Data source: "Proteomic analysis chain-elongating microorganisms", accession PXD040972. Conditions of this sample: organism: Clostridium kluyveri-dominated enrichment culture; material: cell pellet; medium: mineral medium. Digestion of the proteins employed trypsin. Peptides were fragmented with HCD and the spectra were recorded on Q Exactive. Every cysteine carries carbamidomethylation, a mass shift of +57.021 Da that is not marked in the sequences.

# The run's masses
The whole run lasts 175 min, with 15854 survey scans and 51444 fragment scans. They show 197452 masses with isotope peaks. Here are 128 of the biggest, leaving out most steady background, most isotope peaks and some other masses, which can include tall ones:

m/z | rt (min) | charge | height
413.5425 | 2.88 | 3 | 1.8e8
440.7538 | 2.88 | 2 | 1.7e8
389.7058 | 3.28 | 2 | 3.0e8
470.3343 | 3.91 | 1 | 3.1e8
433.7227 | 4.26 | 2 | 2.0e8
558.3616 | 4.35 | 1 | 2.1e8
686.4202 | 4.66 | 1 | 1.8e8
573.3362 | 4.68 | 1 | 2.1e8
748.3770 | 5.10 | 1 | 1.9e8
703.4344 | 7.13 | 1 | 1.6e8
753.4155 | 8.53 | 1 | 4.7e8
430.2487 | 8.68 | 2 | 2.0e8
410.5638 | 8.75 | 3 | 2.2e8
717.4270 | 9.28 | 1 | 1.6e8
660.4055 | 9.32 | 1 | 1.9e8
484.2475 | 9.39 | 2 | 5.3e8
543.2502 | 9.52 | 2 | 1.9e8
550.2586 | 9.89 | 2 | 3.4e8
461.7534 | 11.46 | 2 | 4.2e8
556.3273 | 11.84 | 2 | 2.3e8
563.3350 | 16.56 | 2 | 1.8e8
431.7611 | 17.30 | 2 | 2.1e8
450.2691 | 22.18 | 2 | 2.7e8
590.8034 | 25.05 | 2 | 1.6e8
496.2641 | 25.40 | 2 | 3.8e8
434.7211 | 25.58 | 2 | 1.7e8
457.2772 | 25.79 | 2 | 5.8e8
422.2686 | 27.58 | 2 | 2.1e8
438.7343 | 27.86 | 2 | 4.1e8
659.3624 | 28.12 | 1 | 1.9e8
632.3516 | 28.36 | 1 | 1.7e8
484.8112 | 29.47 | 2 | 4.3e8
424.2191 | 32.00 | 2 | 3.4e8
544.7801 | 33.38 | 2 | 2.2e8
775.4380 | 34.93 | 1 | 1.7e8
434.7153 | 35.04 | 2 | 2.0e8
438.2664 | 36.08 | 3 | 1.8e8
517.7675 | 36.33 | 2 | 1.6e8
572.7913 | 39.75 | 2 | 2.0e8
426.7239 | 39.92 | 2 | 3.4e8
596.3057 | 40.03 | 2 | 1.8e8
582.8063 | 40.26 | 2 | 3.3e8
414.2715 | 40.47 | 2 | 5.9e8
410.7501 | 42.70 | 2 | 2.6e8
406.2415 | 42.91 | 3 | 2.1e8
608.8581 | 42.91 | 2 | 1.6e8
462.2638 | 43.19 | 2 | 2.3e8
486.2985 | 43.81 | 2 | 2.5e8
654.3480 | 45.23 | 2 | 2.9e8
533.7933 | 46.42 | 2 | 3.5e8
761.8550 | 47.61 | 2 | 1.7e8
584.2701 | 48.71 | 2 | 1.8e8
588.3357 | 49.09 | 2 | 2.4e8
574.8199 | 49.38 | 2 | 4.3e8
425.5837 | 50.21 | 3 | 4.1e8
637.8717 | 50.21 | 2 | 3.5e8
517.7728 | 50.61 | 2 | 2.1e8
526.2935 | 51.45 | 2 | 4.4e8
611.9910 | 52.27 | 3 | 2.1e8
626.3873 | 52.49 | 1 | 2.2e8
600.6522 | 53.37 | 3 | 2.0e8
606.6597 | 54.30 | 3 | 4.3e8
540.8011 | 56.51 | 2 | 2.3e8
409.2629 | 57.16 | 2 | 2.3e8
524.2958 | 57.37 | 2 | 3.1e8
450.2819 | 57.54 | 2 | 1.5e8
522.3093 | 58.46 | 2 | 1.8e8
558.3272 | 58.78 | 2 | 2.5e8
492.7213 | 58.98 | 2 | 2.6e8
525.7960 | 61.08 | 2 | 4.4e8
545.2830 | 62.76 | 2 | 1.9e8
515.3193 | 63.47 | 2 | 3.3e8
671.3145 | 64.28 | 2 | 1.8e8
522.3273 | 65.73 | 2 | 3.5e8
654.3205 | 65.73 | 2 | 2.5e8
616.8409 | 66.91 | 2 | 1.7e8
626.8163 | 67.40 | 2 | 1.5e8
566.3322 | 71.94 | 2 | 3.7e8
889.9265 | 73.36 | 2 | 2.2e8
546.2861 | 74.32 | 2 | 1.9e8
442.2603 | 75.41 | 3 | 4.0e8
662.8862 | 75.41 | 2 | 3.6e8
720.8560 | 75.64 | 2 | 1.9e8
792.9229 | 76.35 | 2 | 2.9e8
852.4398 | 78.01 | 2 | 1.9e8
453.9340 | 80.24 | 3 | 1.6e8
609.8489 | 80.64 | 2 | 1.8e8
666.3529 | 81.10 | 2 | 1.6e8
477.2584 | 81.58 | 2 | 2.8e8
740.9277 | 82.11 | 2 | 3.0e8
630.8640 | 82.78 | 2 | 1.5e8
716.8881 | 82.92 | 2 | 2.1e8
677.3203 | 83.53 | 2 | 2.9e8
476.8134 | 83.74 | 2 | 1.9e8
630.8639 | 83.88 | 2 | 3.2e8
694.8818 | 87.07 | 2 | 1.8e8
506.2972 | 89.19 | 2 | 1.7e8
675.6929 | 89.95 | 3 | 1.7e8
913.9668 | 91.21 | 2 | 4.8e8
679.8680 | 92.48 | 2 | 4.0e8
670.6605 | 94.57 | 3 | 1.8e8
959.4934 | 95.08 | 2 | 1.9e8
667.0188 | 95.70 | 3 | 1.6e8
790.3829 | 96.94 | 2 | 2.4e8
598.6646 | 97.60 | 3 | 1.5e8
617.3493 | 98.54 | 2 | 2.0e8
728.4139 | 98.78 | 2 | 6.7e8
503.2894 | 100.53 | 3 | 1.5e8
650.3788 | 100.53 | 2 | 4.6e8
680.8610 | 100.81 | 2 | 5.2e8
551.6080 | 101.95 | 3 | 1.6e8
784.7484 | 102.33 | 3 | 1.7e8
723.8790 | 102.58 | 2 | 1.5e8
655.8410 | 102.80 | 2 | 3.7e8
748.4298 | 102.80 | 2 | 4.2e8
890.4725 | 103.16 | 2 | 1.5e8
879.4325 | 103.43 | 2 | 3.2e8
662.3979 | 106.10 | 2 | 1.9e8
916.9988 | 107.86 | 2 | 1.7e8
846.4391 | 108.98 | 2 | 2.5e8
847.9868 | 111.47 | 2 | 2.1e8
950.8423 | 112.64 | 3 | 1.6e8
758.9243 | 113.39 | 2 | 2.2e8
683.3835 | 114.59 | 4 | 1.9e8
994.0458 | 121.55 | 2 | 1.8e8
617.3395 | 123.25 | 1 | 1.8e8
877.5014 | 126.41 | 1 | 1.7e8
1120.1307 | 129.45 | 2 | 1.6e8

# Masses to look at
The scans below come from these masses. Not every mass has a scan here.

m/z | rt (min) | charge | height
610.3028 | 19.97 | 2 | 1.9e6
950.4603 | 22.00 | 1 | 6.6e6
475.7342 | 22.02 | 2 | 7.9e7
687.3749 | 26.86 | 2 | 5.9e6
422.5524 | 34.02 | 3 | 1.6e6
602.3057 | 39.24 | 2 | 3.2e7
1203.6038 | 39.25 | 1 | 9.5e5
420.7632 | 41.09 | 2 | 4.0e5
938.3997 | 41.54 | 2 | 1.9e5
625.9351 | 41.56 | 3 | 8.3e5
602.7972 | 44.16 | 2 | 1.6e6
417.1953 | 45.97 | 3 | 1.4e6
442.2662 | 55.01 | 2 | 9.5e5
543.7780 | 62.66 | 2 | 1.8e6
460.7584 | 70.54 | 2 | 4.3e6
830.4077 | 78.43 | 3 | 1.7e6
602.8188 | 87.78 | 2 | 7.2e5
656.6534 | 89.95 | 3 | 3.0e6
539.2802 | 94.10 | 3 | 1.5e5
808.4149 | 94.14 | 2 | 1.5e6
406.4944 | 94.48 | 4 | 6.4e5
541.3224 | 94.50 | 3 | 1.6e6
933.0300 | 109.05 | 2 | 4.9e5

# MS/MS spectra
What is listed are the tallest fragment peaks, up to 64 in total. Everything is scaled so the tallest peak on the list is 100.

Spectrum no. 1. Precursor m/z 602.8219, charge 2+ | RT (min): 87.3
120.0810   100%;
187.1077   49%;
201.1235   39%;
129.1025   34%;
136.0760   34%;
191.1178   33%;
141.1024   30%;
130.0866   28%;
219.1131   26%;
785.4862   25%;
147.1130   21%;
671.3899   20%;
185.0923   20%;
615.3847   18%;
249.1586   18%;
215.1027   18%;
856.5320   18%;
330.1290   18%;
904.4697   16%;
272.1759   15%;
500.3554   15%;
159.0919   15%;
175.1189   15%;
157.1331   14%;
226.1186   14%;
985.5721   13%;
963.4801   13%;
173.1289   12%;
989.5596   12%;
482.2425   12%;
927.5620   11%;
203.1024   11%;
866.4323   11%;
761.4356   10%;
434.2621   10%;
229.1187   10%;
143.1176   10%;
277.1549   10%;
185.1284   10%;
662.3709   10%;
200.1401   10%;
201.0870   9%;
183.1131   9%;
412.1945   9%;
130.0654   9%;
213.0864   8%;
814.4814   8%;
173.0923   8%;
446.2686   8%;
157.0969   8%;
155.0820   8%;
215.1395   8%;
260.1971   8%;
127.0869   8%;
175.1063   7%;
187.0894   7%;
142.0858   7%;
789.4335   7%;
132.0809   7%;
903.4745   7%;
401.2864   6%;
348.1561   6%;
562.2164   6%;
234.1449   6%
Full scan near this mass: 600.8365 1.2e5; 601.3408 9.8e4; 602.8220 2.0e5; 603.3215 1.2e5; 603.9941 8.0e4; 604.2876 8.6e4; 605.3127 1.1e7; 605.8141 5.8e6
Fragment matches:
| m/z | ion |
|---|---|
| 147.1130 | y1 +K |
| 260.1971 | y2 +L |
| 671.3899 | y5 +PQW |
| 903.4745 | y7 +TM |
| 203.1024 | b2 +TT |
| 129.1025 | y1-H2O |
| 130.0866 | y1-NH3 |
| 185.0923 | b2-H2O |
| 175.1063 | a2 |
| 159.0919 | W immonium |
Best match: TTVTMPQWLK
ID confidence: 0.90

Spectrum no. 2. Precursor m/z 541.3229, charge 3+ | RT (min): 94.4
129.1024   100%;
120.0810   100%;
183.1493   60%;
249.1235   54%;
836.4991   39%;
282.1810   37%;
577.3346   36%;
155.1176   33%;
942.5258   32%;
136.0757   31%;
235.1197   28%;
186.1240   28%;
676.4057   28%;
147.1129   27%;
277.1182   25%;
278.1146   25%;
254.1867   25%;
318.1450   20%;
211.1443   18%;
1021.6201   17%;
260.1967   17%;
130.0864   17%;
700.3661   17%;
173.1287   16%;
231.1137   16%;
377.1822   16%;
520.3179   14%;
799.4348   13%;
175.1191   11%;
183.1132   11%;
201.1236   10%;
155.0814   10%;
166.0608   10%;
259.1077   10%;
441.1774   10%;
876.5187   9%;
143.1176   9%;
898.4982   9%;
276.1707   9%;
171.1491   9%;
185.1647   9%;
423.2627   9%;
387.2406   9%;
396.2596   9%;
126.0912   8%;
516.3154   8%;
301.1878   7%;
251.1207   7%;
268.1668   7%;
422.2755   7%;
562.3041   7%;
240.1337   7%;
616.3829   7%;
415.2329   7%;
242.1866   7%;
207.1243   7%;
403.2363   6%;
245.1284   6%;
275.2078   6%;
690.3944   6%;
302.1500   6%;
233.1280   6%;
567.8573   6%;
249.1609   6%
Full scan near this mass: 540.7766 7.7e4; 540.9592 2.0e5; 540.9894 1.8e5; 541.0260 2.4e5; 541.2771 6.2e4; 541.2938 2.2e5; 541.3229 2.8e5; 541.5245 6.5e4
Fragment matches:
| m/z | ion |
|---|---|
| 147.1129 | y1 +K |
| 275.2078 | y2 +K |
| 422.2755 | y3 +F |
| 836.4991 | y7 |
| 1021.6201 | y9 +GK |
| 567.8573 | y10^2+ +I |
| 616.3829 | y11^2+ +P |
| 277.1182 | b2 +EF |
| 129.1024 | y1-H2O |
| 130.0864 | y1-NH3 |
| 259.1077 | b2-H2O |
| 249.1235 | a2 |
| 268.1668 | internal-PIG |
| 302.1500 | internal-PFG |
| 396.2596 | internal-PIGK |
| 415.2329 | internal-PFGI |
| 562.3041 | internal-PFGIF |
| 690.3944 | internal-PFGIFK |
| 120.0810 | F immonium |
Best match: EFLPIGKPFGIFKK at M+1
ID confidence: 0.99

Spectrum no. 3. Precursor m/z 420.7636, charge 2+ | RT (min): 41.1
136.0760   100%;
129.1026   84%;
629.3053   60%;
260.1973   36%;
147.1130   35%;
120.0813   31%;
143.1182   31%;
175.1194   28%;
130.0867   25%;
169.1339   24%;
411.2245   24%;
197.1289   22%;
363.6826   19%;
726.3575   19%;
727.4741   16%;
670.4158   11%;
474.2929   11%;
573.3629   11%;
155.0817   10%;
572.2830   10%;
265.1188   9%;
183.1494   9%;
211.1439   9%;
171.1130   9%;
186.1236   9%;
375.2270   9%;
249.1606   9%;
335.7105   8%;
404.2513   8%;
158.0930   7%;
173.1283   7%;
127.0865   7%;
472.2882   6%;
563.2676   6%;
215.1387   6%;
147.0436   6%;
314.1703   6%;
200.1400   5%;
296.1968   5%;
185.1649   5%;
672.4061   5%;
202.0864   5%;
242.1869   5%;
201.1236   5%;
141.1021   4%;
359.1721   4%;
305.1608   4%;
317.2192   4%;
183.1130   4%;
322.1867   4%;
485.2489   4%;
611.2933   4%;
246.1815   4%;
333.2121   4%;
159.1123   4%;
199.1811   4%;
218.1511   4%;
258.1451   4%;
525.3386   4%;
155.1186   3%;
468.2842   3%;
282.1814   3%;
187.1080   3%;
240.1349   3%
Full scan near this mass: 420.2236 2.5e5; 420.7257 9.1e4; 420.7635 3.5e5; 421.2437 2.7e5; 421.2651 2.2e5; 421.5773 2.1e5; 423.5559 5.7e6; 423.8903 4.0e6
Fragment matches:
| m/z | ion |
|---|---|
| 147.1130 | y1 +K |
| 260.1973 | y2 +L |
| 375.2270 | y3 +D |
| 474.2929 | y4 +V |
| 573.3629 | y5 +V |
| 670.4158 | y6 +P |
| 335.7105 | y6^2+ |
| 171.1130 | b2 +AV |
| 129.1026 | y1-H2O |
| 130.0867 | y1-NH3 |
| 242.1869 | y2-H2O |
| 143.1182 | a2 |
| 296.1968 | internal-VPV |
| 314.1703 | internal-VVD |
| 411.2245 | internal-PVVD |
Best match: AVPVVDLK
ID confidence: 0.99

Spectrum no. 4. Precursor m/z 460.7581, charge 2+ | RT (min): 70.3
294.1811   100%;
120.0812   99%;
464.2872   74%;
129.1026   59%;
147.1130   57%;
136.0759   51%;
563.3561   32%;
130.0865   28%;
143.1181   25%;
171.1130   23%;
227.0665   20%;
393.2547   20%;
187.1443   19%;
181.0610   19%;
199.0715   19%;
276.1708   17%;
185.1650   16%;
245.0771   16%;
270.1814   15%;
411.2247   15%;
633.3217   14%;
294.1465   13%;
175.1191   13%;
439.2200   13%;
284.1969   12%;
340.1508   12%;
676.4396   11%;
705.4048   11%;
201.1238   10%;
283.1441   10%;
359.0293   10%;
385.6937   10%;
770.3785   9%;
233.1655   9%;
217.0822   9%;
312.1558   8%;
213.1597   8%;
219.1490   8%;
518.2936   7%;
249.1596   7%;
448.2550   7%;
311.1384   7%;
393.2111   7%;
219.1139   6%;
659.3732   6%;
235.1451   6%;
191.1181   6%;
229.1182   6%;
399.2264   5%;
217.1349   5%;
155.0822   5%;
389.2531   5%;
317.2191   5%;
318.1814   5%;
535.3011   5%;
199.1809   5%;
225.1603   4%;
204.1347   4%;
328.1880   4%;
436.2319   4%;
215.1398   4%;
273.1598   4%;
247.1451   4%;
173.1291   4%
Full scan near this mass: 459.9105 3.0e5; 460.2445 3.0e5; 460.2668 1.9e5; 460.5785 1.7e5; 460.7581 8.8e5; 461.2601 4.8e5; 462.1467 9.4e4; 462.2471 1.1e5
Fragment matches:
| m/z | ion |
|---|---|
| 147.1130 | y1 +K |
| 294.1811 | y2 +F |
| 393.2547 | y3 +V |
| 464.2872 | y4 +A |
| 563.3561 | y5 +V |
| 676.4396 | y6 +L |
| 245.0771 | b2 +ED |
| 129.1026 | y1-H2O |
| 130.0865 | y1-NH3 |
| 276.1708 | y2-H2O |
| 227.0665 | b2-H2O |
| 340.1508 | b3-H2O |
| 439.2200 | b4-H2O |
| 217.0822 | a2 |
| 143.1181 | internal-VA-CO |
| 171.1130 | internal-VA |
| 185.1650 | internal-LV-CO |
| 201.1238 | internal-DL-CO |
| 213.1597 | internal-LV |
| 219.1490 | internal-VF-CO |
| 229.1182 | internal-DL |
| 247.1451 | internal-VF |
| 270.1814 | internal-VAV |
| 284.1969 | internal-LVA |
| 318.1814 | internal-AVF |
| 328.1880 | internal-DLV |
| 399.2264 | internal-DLVA |
| 120.0812 | F immonium |
Best match: EDLVAVFK
ID confidence: 0.99

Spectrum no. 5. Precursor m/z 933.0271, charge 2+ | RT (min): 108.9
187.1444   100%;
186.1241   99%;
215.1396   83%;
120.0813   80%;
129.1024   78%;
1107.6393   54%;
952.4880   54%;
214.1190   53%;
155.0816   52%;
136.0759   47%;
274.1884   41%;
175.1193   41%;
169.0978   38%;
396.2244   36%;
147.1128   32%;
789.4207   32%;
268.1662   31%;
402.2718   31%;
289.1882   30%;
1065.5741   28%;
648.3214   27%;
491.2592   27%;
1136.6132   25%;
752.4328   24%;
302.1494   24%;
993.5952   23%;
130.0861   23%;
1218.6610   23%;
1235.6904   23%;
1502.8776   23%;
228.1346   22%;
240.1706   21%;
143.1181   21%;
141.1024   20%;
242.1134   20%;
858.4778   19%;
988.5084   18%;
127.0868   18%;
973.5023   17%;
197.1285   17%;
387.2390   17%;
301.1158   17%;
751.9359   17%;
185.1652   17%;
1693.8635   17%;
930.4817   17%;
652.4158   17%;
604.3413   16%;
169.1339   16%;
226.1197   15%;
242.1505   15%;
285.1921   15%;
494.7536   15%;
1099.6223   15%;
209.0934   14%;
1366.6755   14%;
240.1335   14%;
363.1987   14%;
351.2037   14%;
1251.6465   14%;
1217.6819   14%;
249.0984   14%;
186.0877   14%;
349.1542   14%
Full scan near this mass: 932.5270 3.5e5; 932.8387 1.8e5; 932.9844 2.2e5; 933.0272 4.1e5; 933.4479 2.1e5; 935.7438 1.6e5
Fragment matches:
| m/z | ion |
|---|---|
| 147.1128 | y1 +K |
| 289.1882 | y3 +AA |
| 402.2718 | y4 +I |
| 652.4158 | y6 +HI |
| 993.5952 | y9 +PLM |
| 1107.6393 | y11 +GG |
| 1235.6904 | y12 +Q |
| 751.9359 | y15^2+ +PGI |
| 215.1396 | b2 +TI |
| 129.1024 | y1-H2O |
| 130.0861 | y1-NH3 |
| 1218.6610 | y12-NH3 |
| 197.1285 | b2-H2O |
| 187.1444 | a2 |
| 268.1662 | internal-PGI |
| 302.1494 | internal-FPG |
| 396.2244 | internal-PGIQ |
| 120.0813 | F immonium |
| 752.4328 | y15^2+ isotope |
Best match: TIFPGIQGGPLMHIIAAK at M+1
ID confidence: 0.99

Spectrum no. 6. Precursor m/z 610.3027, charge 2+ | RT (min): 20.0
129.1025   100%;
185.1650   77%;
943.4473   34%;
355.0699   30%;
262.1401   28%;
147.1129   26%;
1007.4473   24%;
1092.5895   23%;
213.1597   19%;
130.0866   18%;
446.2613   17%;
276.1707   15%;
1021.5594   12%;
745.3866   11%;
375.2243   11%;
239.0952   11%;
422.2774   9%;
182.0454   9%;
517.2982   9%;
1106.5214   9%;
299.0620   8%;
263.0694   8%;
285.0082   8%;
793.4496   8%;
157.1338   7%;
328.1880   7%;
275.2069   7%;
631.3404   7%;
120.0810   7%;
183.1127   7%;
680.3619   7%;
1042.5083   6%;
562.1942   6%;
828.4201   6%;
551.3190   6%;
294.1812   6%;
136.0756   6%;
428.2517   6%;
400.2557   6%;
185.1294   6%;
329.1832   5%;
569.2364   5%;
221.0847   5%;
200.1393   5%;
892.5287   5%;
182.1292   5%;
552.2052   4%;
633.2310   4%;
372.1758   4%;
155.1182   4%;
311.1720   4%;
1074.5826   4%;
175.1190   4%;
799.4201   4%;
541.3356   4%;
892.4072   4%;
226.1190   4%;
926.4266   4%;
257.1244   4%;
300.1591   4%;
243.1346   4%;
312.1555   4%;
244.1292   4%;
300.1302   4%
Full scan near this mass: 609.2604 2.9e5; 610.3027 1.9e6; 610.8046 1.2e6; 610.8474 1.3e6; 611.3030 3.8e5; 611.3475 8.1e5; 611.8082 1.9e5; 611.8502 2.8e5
Fragment matches:
| m/z | ion |
|---|---|
| 147.1129 | y1 +K |
| 262.1401 | y2 +D |
| 375.2243 | y3 +I |
| 446.2613 | y4 +A |
| 517.2982 | y5 +A |
| 631.3404 | y6 +N |
| 745.3866 | y7 +N |
| 1007.4473 | y9 +DM[+15.9949] |
| 1106.5214 | y10 +V |
| 213.1597 | b2 +IV |
| 328.1880 | b3 +D |
| 129.1025 | y1-H2O |
| 130.0866 | y1-NH3 |
| 244.1292 | y2-H2O |
| 428.2517 | y4-H2O |
| 828.4201 | y8-CH4SO |
| 943.4473 | y9-CH4SO |
| 185.1650 | a2 |
| 257.1244 | internal-NAA |
| 300.1302 | internal-NNA |
Best match: IVDM[+15.9949]NNAAIDK
ID confidence: 0.99

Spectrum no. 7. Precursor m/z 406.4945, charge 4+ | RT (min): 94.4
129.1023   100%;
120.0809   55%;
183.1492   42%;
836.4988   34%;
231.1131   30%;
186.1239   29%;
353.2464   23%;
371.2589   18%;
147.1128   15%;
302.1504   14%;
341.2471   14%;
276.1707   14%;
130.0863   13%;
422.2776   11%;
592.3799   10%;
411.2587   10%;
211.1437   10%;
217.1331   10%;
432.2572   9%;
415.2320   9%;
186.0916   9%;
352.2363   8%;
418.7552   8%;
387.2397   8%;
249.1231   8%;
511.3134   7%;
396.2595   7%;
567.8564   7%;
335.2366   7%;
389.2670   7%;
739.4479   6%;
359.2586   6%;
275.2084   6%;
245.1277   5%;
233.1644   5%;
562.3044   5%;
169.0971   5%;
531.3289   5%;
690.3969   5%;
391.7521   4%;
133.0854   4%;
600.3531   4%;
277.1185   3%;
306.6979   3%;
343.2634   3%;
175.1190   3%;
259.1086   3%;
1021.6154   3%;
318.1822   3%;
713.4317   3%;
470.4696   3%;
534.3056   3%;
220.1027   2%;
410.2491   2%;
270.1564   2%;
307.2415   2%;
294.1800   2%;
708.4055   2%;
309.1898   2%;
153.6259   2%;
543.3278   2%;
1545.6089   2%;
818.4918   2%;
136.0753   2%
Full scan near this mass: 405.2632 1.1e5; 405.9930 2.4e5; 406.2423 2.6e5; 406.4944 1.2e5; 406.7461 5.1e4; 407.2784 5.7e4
Fragment matches:
| m/z | ion |
|---|---|
| 147.1128 | y1 +K |
| 275.2084 | y2 +K |
| 422.2776 | y3 +F |
| 592.3799 | y5 +GI |
| 739.4479 | y6 +F |
| 836.4988 | y7 +P |
| 418.7552 | y7^2+ |
| 1021.6154 | y9 +GK |
| 511.3134 | y9^2+ |
| 567.8564 | y10^2+ +I |
| 411.2587 | y11^3+ +P |
| 277.1185 | b2 +EF |
| 600.3531 | b11^2+ |
| 129.1023 | y1-H2O |
| 130.0863 | y1-NH3 |
| 410.2491 | y7-NH3^2+ |
| 259.1086 | b2-H2O |
| 249.1231 | a2 |
| 302.1504 | internal-PFG |
| 318.1822 | internal-FGI |
| 396.2595 | internal-PIGK |
| 415.2320 | internal-PFGI |
| 562.3044 | internal-PFGIF |
| 690.3969 | internal-PFGIFK |
| 120.0809 | F immonium |
Best match: EFLPIGKPFGIFKK at M+2
ID confidence: 0.99

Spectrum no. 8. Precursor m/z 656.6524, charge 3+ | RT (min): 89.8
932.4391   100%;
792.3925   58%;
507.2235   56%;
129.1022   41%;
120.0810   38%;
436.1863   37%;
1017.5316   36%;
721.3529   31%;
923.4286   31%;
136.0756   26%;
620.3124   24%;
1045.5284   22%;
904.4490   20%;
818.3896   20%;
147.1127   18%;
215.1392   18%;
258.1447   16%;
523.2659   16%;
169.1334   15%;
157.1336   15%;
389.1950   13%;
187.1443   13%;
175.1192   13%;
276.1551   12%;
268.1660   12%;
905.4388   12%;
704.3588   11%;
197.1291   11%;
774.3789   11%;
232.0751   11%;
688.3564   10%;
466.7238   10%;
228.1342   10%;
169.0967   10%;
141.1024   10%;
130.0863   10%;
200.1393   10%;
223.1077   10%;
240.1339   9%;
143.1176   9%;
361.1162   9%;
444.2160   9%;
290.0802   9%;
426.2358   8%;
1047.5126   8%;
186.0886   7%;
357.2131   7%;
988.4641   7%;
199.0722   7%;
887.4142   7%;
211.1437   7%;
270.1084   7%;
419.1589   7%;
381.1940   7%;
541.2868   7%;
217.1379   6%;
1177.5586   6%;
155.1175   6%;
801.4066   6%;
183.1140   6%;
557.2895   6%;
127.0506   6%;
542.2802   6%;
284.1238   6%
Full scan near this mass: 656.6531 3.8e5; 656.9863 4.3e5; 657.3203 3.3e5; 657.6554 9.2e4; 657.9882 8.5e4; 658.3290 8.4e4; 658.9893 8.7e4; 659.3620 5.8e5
Fragment matches:
| m/z | ion |
|---|---|
| 147.1127 | y1 +K |
| 276.1551 | y2 +E |
| 436.1863 | y3 +C |
| 507.2235 | y4 +A |
| 620.3124 | y5 +I |
| 721.3529 | y6 +T |
| 792.3925 | y7 +A |
| 923.4286 | y8 +M |
| 389.1950 | b3 +MTR |
| 557.2895 | b5 +PA |
| 704.3588 | b6 +F |
| 381.1940 | b7^2+ +G |
| 818.3896 | b8 +G |
| 932.4391 | b9 +N |
| 466.7238 | b9^2+ |
| 1045.5284 | b10 +L |
| 523.2659 | b10^2+ |
| 129.1022 | y1-H2O |
| 130.0863 | y1-NH3 |
| 258.1447 | y2-H2O |
| 419.1589 | y3-NH3 |
| 774.3789 | y7-H2O |
| 904.4490 | a9 |
| 1017.5316 | a10 |
| 141.1024 | internal-PA-CO |
| 169.0967 | internal-PA |
| 187.1443 | internal-TI-CO |
| 197.1291 | internal-TI-H2O |
| 200.1393 | internal-NL-CO |
| 215.1392 | internal-TI |
| 228.1342 | internal-NL |
| 232.0751 | internal-AC |
| 290.0802 | internal-CE |
| 357.2131 | internal-ATIA |
| 361.1162 | internal-ACE |
| 120.0810 | F immonium |
Best match: MTRPAFGGNLMATIACEK
ID confidence: 0.99

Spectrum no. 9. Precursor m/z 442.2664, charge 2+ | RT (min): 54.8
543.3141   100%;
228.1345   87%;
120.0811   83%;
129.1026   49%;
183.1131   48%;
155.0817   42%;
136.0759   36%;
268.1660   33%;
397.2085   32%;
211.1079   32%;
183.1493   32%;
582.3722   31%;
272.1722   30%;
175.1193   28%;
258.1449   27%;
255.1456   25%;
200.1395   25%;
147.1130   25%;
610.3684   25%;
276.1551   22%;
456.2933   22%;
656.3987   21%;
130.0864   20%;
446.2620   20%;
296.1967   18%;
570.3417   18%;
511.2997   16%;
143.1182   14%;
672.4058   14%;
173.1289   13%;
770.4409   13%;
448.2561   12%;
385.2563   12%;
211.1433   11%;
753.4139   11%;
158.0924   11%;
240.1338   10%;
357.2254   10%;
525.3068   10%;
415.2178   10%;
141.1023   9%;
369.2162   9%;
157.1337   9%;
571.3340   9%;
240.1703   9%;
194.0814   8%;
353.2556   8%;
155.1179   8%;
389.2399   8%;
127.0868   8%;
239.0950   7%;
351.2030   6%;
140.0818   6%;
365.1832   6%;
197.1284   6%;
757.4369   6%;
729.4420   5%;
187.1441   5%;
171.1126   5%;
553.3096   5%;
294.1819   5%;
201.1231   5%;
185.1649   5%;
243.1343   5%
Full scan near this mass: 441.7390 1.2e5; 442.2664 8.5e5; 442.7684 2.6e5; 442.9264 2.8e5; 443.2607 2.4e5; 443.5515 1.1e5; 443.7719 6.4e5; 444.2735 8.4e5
Fragment matches:
| m/z | ion |
|---|---|
| 147.1130 | y1 +K |
| 276.1551 | y2 +E |
| 389.2399 | y3 +I |
| 446.2620 | y4 +G |
| 543.3141 | y5 +P |
| 656.3987 | y6 +L |
| 770.4409 | y7 +N |
| 228.1345 | b2 +LN |
| 129.1026 | y1-H2O |
| 130.0864 | y1-NH3 |
| 258.1449 | y2-H2O |
| 525.3068 | y5-H2O |
| 753.4139 | y7-NH3 |
| 211.1079 | b2-NH3 |
| 200.1395 | a2 |
| 268.1660 | internal-LPG |
| 397.2085 | internal-PGIE |
Best match: LNLPGIEK
ID confidence: 0.99

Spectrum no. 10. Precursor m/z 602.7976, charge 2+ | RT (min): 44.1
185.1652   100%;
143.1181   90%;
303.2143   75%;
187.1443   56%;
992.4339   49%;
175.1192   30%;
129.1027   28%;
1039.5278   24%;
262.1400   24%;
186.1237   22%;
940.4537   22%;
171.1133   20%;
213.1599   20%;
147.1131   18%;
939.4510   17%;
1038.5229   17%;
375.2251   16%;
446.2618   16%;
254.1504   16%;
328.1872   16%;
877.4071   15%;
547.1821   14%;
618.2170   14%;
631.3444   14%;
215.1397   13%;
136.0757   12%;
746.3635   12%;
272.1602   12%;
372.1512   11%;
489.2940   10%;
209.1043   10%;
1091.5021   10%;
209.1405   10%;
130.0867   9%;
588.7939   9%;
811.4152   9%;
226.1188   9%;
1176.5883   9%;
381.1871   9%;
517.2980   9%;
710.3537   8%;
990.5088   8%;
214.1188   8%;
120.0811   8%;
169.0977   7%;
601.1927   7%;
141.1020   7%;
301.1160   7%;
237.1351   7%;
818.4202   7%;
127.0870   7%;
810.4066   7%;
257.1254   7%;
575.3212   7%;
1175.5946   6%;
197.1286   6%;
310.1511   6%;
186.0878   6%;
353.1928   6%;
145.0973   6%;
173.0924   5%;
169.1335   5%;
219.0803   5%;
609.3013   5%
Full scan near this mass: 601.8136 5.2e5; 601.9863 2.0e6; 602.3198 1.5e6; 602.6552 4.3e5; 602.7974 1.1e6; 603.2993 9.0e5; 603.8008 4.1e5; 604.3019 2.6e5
Against scan 6, this peptide measures about 15.01 Da lighter. Recurring here: scan 6's b2, b3, y1, y2, y3, y4, y5 and y6. Shifted by that mass: that scan's y9 to 992.4339, y10 to 1091.5021.
Fragment matches:
| m/z | ion |
|---|---|
| 147.1131 | y1 +K |
| 262.1400 | y2 +D |
| 375.2251 | y3 +I |
| 446.2618 | y4 +A |
| 517.2980 | y5 +A |
| 631.3444 | y6 +N |
| 746.3635 | y7 +N[+0.9840] |
| 877.4071 | y8 +M |
| 992.4339 | y9 +D |
| 1091.5021 | y10 +V |
| 213.1599 | b2 +IV |
| 328.1872 | b3 +D |
| 129.1027 | y1-H2O |
| 130.0867 | y1-NH3 |
| 185.1652 | a2 |
| 257.1254 | internal-NAA |
| 301.1160 | internal-N[+0.9840]NA |
| 372.1512 | internal-N[+0.9840]NAA |
Best match: IVDMN[+0.9840]NAAIDK
ID confidence: 0.95

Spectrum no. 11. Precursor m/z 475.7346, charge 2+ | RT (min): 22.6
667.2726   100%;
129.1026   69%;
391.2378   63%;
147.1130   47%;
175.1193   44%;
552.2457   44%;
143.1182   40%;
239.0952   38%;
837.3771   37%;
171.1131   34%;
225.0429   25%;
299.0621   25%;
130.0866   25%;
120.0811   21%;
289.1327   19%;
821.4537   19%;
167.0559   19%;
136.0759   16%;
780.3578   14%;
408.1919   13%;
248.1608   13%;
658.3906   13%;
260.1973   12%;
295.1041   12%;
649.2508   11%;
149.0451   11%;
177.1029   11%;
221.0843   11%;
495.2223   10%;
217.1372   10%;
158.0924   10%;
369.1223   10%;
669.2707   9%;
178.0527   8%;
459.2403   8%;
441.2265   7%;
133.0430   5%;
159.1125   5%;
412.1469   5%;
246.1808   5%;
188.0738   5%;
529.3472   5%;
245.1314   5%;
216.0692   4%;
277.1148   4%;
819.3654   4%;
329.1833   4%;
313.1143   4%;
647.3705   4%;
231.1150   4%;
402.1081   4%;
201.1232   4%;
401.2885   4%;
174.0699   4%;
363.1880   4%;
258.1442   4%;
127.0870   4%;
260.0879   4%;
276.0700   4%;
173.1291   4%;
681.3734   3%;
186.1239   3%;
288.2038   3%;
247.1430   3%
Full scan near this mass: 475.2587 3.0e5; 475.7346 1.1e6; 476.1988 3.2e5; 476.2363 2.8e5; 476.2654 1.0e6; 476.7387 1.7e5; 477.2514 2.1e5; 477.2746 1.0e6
Fragment matches:
| m/z | ion |
|---|---|
| 147.1130 | y1 +K |
| 248.1608 | y2 +T |
| 408.1919 | y3 +C |
| 495.2223 | y4 +S |
| 552.2457 | y5 +G |
| 667.2726 | y6 +N[+0.9840] |
| 780.3578 | y7 +L |
| 837.3771 | y8 +G |
| 171.1131 | b2 +LG |
| 129.1026 | y1-H2O |
| 130.0866 | y1-NH3 |
| 819.3654 | y8-H2O |
| 143.1182 | a2 |
| 260.0879 | internal-N[+0.9840]GS |
| 133.0430 | C(cam) immonium |
Best match: LGLN[+0.9840]GSCTK
ID confidence: 0.99

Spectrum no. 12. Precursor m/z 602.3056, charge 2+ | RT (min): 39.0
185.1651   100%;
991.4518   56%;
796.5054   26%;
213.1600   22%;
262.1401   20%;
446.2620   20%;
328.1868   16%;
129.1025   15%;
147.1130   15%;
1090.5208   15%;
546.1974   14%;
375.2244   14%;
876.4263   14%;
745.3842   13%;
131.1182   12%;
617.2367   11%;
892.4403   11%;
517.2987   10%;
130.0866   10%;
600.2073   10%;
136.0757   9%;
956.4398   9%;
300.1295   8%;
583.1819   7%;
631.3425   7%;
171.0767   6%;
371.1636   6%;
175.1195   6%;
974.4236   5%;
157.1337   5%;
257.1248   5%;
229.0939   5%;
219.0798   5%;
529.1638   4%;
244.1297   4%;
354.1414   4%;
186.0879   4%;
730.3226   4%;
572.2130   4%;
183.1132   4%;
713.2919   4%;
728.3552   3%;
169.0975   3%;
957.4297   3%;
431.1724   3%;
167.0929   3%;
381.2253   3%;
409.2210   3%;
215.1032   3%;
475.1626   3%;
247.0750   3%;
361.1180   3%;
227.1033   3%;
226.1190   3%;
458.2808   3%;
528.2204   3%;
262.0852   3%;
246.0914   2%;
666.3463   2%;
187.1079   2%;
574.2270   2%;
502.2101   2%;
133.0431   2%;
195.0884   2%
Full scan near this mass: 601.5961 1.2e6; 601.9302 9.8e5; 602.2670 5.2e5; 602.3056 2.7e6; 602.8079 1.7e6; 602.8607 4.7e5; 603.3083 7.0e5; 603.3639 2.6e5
Relative to scan 10, the neutral mass is about 0.98 Da lighter. Recurring here: scan 10's b2, b3, y1, y2, y3, y4, y5 and y6. Moved by the same mass: scan 10's y7 to 745.3842, y8 to 876.4263, y9 to 991.4518, y10 to 1090.5208.
Fragment matches:
| m/z | ion |
|---|---|
| 147.1130 | y1 +K |
| 262.1401 | y2 +D |
| 375.2244 | y3 +I |
| 446.2620 | y4 +A |
| 517.2987 | y5 +A |
| 631.3425 | y6 +N |
| 745.3842 | y7 +N |
| 876.4263 | y8 +M |
| 991.4518 | y9 +D |
| 1090.5208 | y10 +V |
| 213.1600 | b2 +IV |
| 328.1868 | b3 +D |
| 129.1025 | y1-H2O |
| 130.0866 | y1-NH3 |
| 244.1297 | y2-H2O |
| 728.3552 | y7-NH3 |
| 974.4236 | y9-NH3 |
| 185.1651 | a2 |
| 186.0879 | internal-NA |
| 187.1079 | internal-VD-CO |
| 215.1032 | internal-VD |
| 219.0798 | internal-DM-CO |
| 229.0939 | internal-NN |
| 246.0914 | internal-MN |
| 247.0750 | internal-DM |
| 257.1248 | internal-NAA |
| 300.1295 | internal-NNA |
| 361.1180 | internal-DMN |
| 431.1724 | internal-MNNA |
| 475.1626 | internal-DMNN |
Best match: IVDMNNAAIDK
ID confidence: 0.99

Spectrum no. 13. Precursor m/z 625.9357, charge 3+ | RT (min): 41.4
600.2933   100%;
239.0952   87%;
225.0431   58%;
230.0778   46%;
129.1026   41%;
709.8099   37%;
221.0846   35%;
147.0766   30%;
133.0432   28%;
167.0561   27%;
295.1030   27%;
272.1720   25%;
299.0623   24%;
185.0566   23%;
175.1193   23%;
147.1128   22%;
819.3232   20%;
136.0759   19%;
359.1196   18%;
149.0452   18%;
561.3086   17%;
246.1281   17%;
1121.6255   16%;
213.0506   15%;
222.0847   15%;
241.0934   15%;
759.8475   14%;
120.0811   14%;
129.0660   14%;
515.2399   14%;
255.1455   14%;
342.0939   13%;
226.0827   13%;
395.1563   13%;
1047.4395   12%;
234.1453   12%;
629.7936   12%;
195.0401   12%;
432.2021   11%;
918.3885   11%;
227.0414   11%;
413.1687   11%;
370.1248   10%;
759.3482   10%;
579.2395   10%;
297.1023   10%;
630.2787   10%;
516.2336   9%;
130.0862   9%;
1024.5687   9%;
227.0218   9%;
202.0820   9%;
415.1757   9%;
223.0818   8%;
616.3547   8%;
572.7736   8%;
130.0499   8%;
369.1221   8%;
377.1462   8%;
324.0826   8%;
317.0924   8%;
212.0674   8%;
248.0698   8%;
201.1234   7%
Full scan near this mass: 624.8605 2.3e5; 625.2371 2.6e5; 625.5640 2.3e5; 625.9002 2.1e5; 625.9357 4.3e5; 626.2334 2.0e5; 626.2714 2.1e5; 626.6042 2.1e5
Fragment matches:
| m/z | ion |
|---|---|
| 175.1193 | y1 +R |
| 272.1720 | y2 +P |
| 432.2021 | y3 +C |
| 600.2933 | y5 +PA |
| 516.2336 | y8^2+ +CRD |
| 572.7736 | y9^2+ +I |
| 629.7936 | y10^2+ +N |
| 709.8099 | y11^2+ +C |
| 759.3482 | y12^2+ +V |
| 230.0778 | b2 +DN |
| 359.1196 | b3 +E |
| 255.1455 | y2-NH3 |
| 415.1757 | y3-NH3 |
| 212.0674 | b2-H2O |
| 213.0506 | b2-NH3 |
| 342.0939 | b3-NH3 |
| 202.0820 | a2 |
| 133.0432 | C(cam) immonium |
| 759.8475 | y12^2+ isotope |
Best match: DNEVCNICRDPACPR
ID confidence: 0.99

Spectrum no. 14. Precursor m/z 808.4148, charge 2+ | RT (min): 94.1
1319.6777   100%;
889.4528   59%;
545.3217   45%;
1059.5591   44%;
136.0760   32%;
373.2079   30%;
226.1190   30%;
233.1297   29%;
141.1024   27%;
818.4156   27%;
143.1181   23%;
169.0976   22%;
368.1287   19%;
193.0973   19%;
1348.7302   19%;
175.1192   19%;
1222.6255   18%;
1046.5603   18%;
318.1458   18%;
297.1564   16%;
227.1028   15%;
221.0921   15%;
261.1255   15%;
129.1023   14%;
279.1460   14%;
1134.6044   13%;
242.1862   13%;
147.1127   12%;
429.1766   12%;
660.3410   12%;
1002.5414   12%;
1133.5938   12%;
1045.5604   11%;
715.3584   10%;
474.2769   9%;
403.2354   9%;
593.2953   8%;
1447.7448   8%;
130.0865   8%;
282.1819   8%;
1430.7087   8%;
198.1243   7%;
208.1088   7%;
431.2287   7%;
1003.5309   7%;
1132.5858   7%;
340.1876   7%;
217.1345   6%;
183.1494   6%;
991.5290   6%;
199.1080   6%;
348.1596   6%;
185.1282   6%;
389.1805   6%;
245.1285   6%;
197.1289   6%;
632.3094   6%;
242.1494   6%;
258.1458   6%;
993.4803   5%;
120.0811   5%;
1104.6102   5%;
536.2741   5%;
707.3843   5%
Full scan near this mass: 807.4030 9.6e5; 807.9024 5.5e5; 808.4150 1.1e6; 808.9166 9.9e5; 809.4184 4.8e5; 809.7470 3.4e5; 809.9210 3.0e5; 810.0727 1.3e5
Fragment matches:
| m/z | ion |
|---|---|
| 175.1192 | y1 +R |
| 545.3217 | y4 +AWL |
| 660.3410 | y5 +D |
| 818.4156 | y7 +GT |
| 889.4528 | y8 +A |
| 1002.5414 | y9 +I |
| 1059.5591 | y10 +G |
| 1222.6255 | y11 +Y |
| 1319.6777 | y12 +P |
| 1447.7448 | y13 +Q |
| 169.0976 | b2 +AP |
| 297.1564 | b3 +Q |
| 1430.7087 | y13-NH3 |
| 715.3584 | y13-H2O^2+ |
| 279.1460 | b3-H2O |
| 141.1024 | a2 |
| 185.1282 | internal-IA |
| 193.0973 | internal-YG-CO |
| 198.1243 | internal-PQ-CO |
| 221.0921 | internal-YG |
| 226.1190 | internal-PQ |
| 233.1297 | internal-PY-CO |
| 242.1494 | internal-GIA |
| 261.1255 | internal-PY |
| 318.1458 | internal-PYG |
| 389.1805 | internal-QPY |
| 431.2287 | internal-PYGI |
| 136.0760 | Y immonium |
Best match: APQPYGIAGTDAWLR
ID confidence: 0.85
Other possibilities: APQPYGIAGTDAWIR (0.15)
The sequence fits with Ile and with Leu.

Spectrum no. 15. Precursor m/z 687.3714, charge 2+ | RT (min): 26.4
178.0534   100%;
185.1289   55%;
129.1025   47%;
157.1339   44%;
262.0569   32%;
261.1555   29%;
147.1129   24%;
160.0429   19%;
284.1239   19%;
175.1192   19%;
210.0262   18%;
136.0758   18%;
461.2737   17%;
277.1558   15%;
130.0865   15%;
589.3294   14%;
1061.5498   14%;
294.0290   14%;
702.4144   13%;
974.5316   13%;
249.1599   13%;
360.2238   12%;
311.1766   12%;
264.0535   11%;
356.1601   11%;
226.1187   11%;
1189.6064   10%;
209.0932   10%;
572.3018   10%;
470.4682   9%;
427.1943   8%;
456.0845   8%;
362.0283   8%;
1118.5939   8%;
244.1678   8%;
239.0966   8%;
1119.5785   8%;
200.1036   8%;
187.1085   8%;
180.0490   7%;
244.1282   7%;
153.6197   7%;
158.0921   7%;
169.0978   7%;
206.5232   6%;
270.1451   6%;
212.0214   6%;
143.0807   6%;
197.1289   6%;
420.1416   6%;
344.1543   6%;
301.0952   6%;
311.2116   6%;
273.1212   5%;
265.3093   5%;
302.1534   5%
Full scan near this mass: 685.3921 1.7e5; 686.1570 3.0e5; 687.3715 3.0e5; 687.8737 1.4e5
Fragment matches:
| m/z | ion |
|---|---|
| 147.1129 | y1 +K |
| 261.1555 | y2 +N |
| 360.2238 | y3 +V |
| 461.2737 | y4 +T |
| 589.3294 | y5 +Q |
| 702.4144 | y6 +I |
| 974.5316 | y9 +GTN |
| 1061.5498 | y10 +S |
| 1118.5939 | y11 +G |
| 1189.6064 | y12 +A |
| 185.1289 | b2 +IA |
| 129.1025 | y1-H2O |
| 130.0865 | y1-NH3 |
| 244.1282 | y2-NH3 |
| 572.3018 | y5-NH3 |
| 157.1339 | a2 |
| 200.1036 | internal-AAG |
| 273.1212 | internal-GTN |
Best match: IAAGSGTNIQTVNK
ID confidence: 0.99

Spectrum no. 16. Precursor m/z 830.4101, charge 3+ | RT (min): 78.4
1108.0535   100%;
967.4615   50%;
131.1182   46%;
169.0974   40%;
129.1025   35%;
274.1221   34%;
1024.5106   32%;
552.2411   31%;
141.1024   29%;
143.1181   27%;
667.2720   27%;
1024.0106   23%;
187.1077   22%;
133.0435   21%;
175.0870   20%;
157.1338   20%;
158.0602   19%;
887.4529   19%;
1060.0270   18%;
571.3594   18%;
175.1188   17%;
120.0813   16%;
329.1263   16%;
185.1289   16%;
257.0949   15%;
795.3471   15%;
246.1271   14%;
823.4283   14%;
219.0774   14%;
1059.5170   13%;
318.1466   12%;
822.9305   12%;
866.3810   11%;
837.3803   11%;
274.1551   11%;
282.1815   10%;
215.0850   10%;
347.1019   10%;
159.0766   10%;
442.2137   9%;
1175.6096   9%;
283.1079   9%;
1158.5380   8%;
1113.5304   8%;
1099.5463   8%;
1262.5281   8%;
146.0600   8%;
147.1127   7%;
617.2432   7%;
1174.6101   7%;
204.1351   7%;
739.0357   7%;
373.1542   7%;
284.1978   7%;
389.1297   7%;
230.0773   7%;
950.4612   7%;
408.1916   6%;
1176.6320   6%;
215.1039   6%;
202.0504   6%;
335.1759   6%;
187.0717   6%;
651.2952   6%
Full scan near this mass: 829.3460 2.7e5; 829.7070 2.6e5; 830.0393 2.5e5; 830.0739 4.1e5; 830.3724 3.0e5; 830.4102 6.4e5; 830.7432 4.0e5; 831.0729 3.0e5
Fragment matches:
| m/z | ion |
|---|---|
| 175.1188 | y1 +R |
| 571.3594 | y5 |
| 822.9305 | y15^2+ |
| 887.4529 | y16^2+ +E |
| 967.4615 | y17^2+ +C |
| 1024.0106 | y18^2+ +L |
| 1059.5170 | y19^2+ +A |
| 1108.0535 | y20^2+ +P |
| 739.0357 | y20^3+ |
| 274.1221 | b2 +IC |
| 442.2137 | b4 +PA |
| 1099.5463 | y20-NH3^2+ |
| 246.1271 | a2 |
| 282.1815 | internal-PAL |
| 329.1263 | internal-CPA |
| 347.1019 | internal-CEG |
| 133.0435 | C(cam) immonium |
| 823.4283 | y15^2+ isotope |
| 1024.5106 | y18^2+ isotope |
| 1060.0270 | y19^2+ isotope |
Best match: ICPALCEGSCTLGVNREPISVR at M+1
ID confidence: 0.90

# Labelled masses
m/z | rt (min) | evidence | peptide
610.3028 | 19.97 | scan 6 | IVDM[+15.9949]NNAAIDK
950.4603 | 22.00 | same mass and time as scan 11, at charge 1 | LGLN[+0.9840]GSCTK
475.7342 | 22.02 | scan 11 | LGLN[+0.9840]GSCTK
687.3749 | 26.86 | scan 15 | IAAGSGTNIQTVNK
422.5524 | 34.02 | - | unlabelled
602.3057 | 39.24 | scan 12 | IVDMNNAAIDK
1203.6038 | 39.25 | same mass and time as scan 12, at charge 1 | IVDMNNAAIDK
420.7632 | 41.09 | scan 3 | AVPVVDLK
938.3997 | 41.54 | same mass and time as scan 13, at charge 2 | DNEVCNICRDPACPR
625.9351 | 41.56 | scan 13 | DNEVCNICRDPACPR
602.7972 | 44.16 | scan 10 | IVDMN[+0.9840]NAAIDK
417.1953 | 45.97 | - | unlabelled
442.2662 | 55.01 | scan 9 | LNLPGIEK
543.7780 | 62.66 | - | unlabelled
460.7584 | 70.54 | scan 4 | EDLVAVFK
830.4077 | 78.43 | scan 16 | ICPALCEGSCTLGVNREPISVR at M+1
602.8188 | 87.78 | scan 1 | TTVTMPQWLK
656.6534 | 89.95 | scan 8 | MTRPAFGGNLMATIACEK
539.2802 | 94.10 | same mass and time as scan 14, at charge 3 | APQPYGIAGTDAWLR
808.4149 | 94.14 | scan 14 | APQPYGIAGTDAWLR
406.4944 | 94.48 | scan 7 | EFLPIGKPFGIFKK at M+2
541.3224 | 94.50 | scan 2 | EFLPIGKPFGIFKK at M+1
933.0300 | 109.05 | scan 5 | TIFPGIQGGPLMHIIAAK at M+1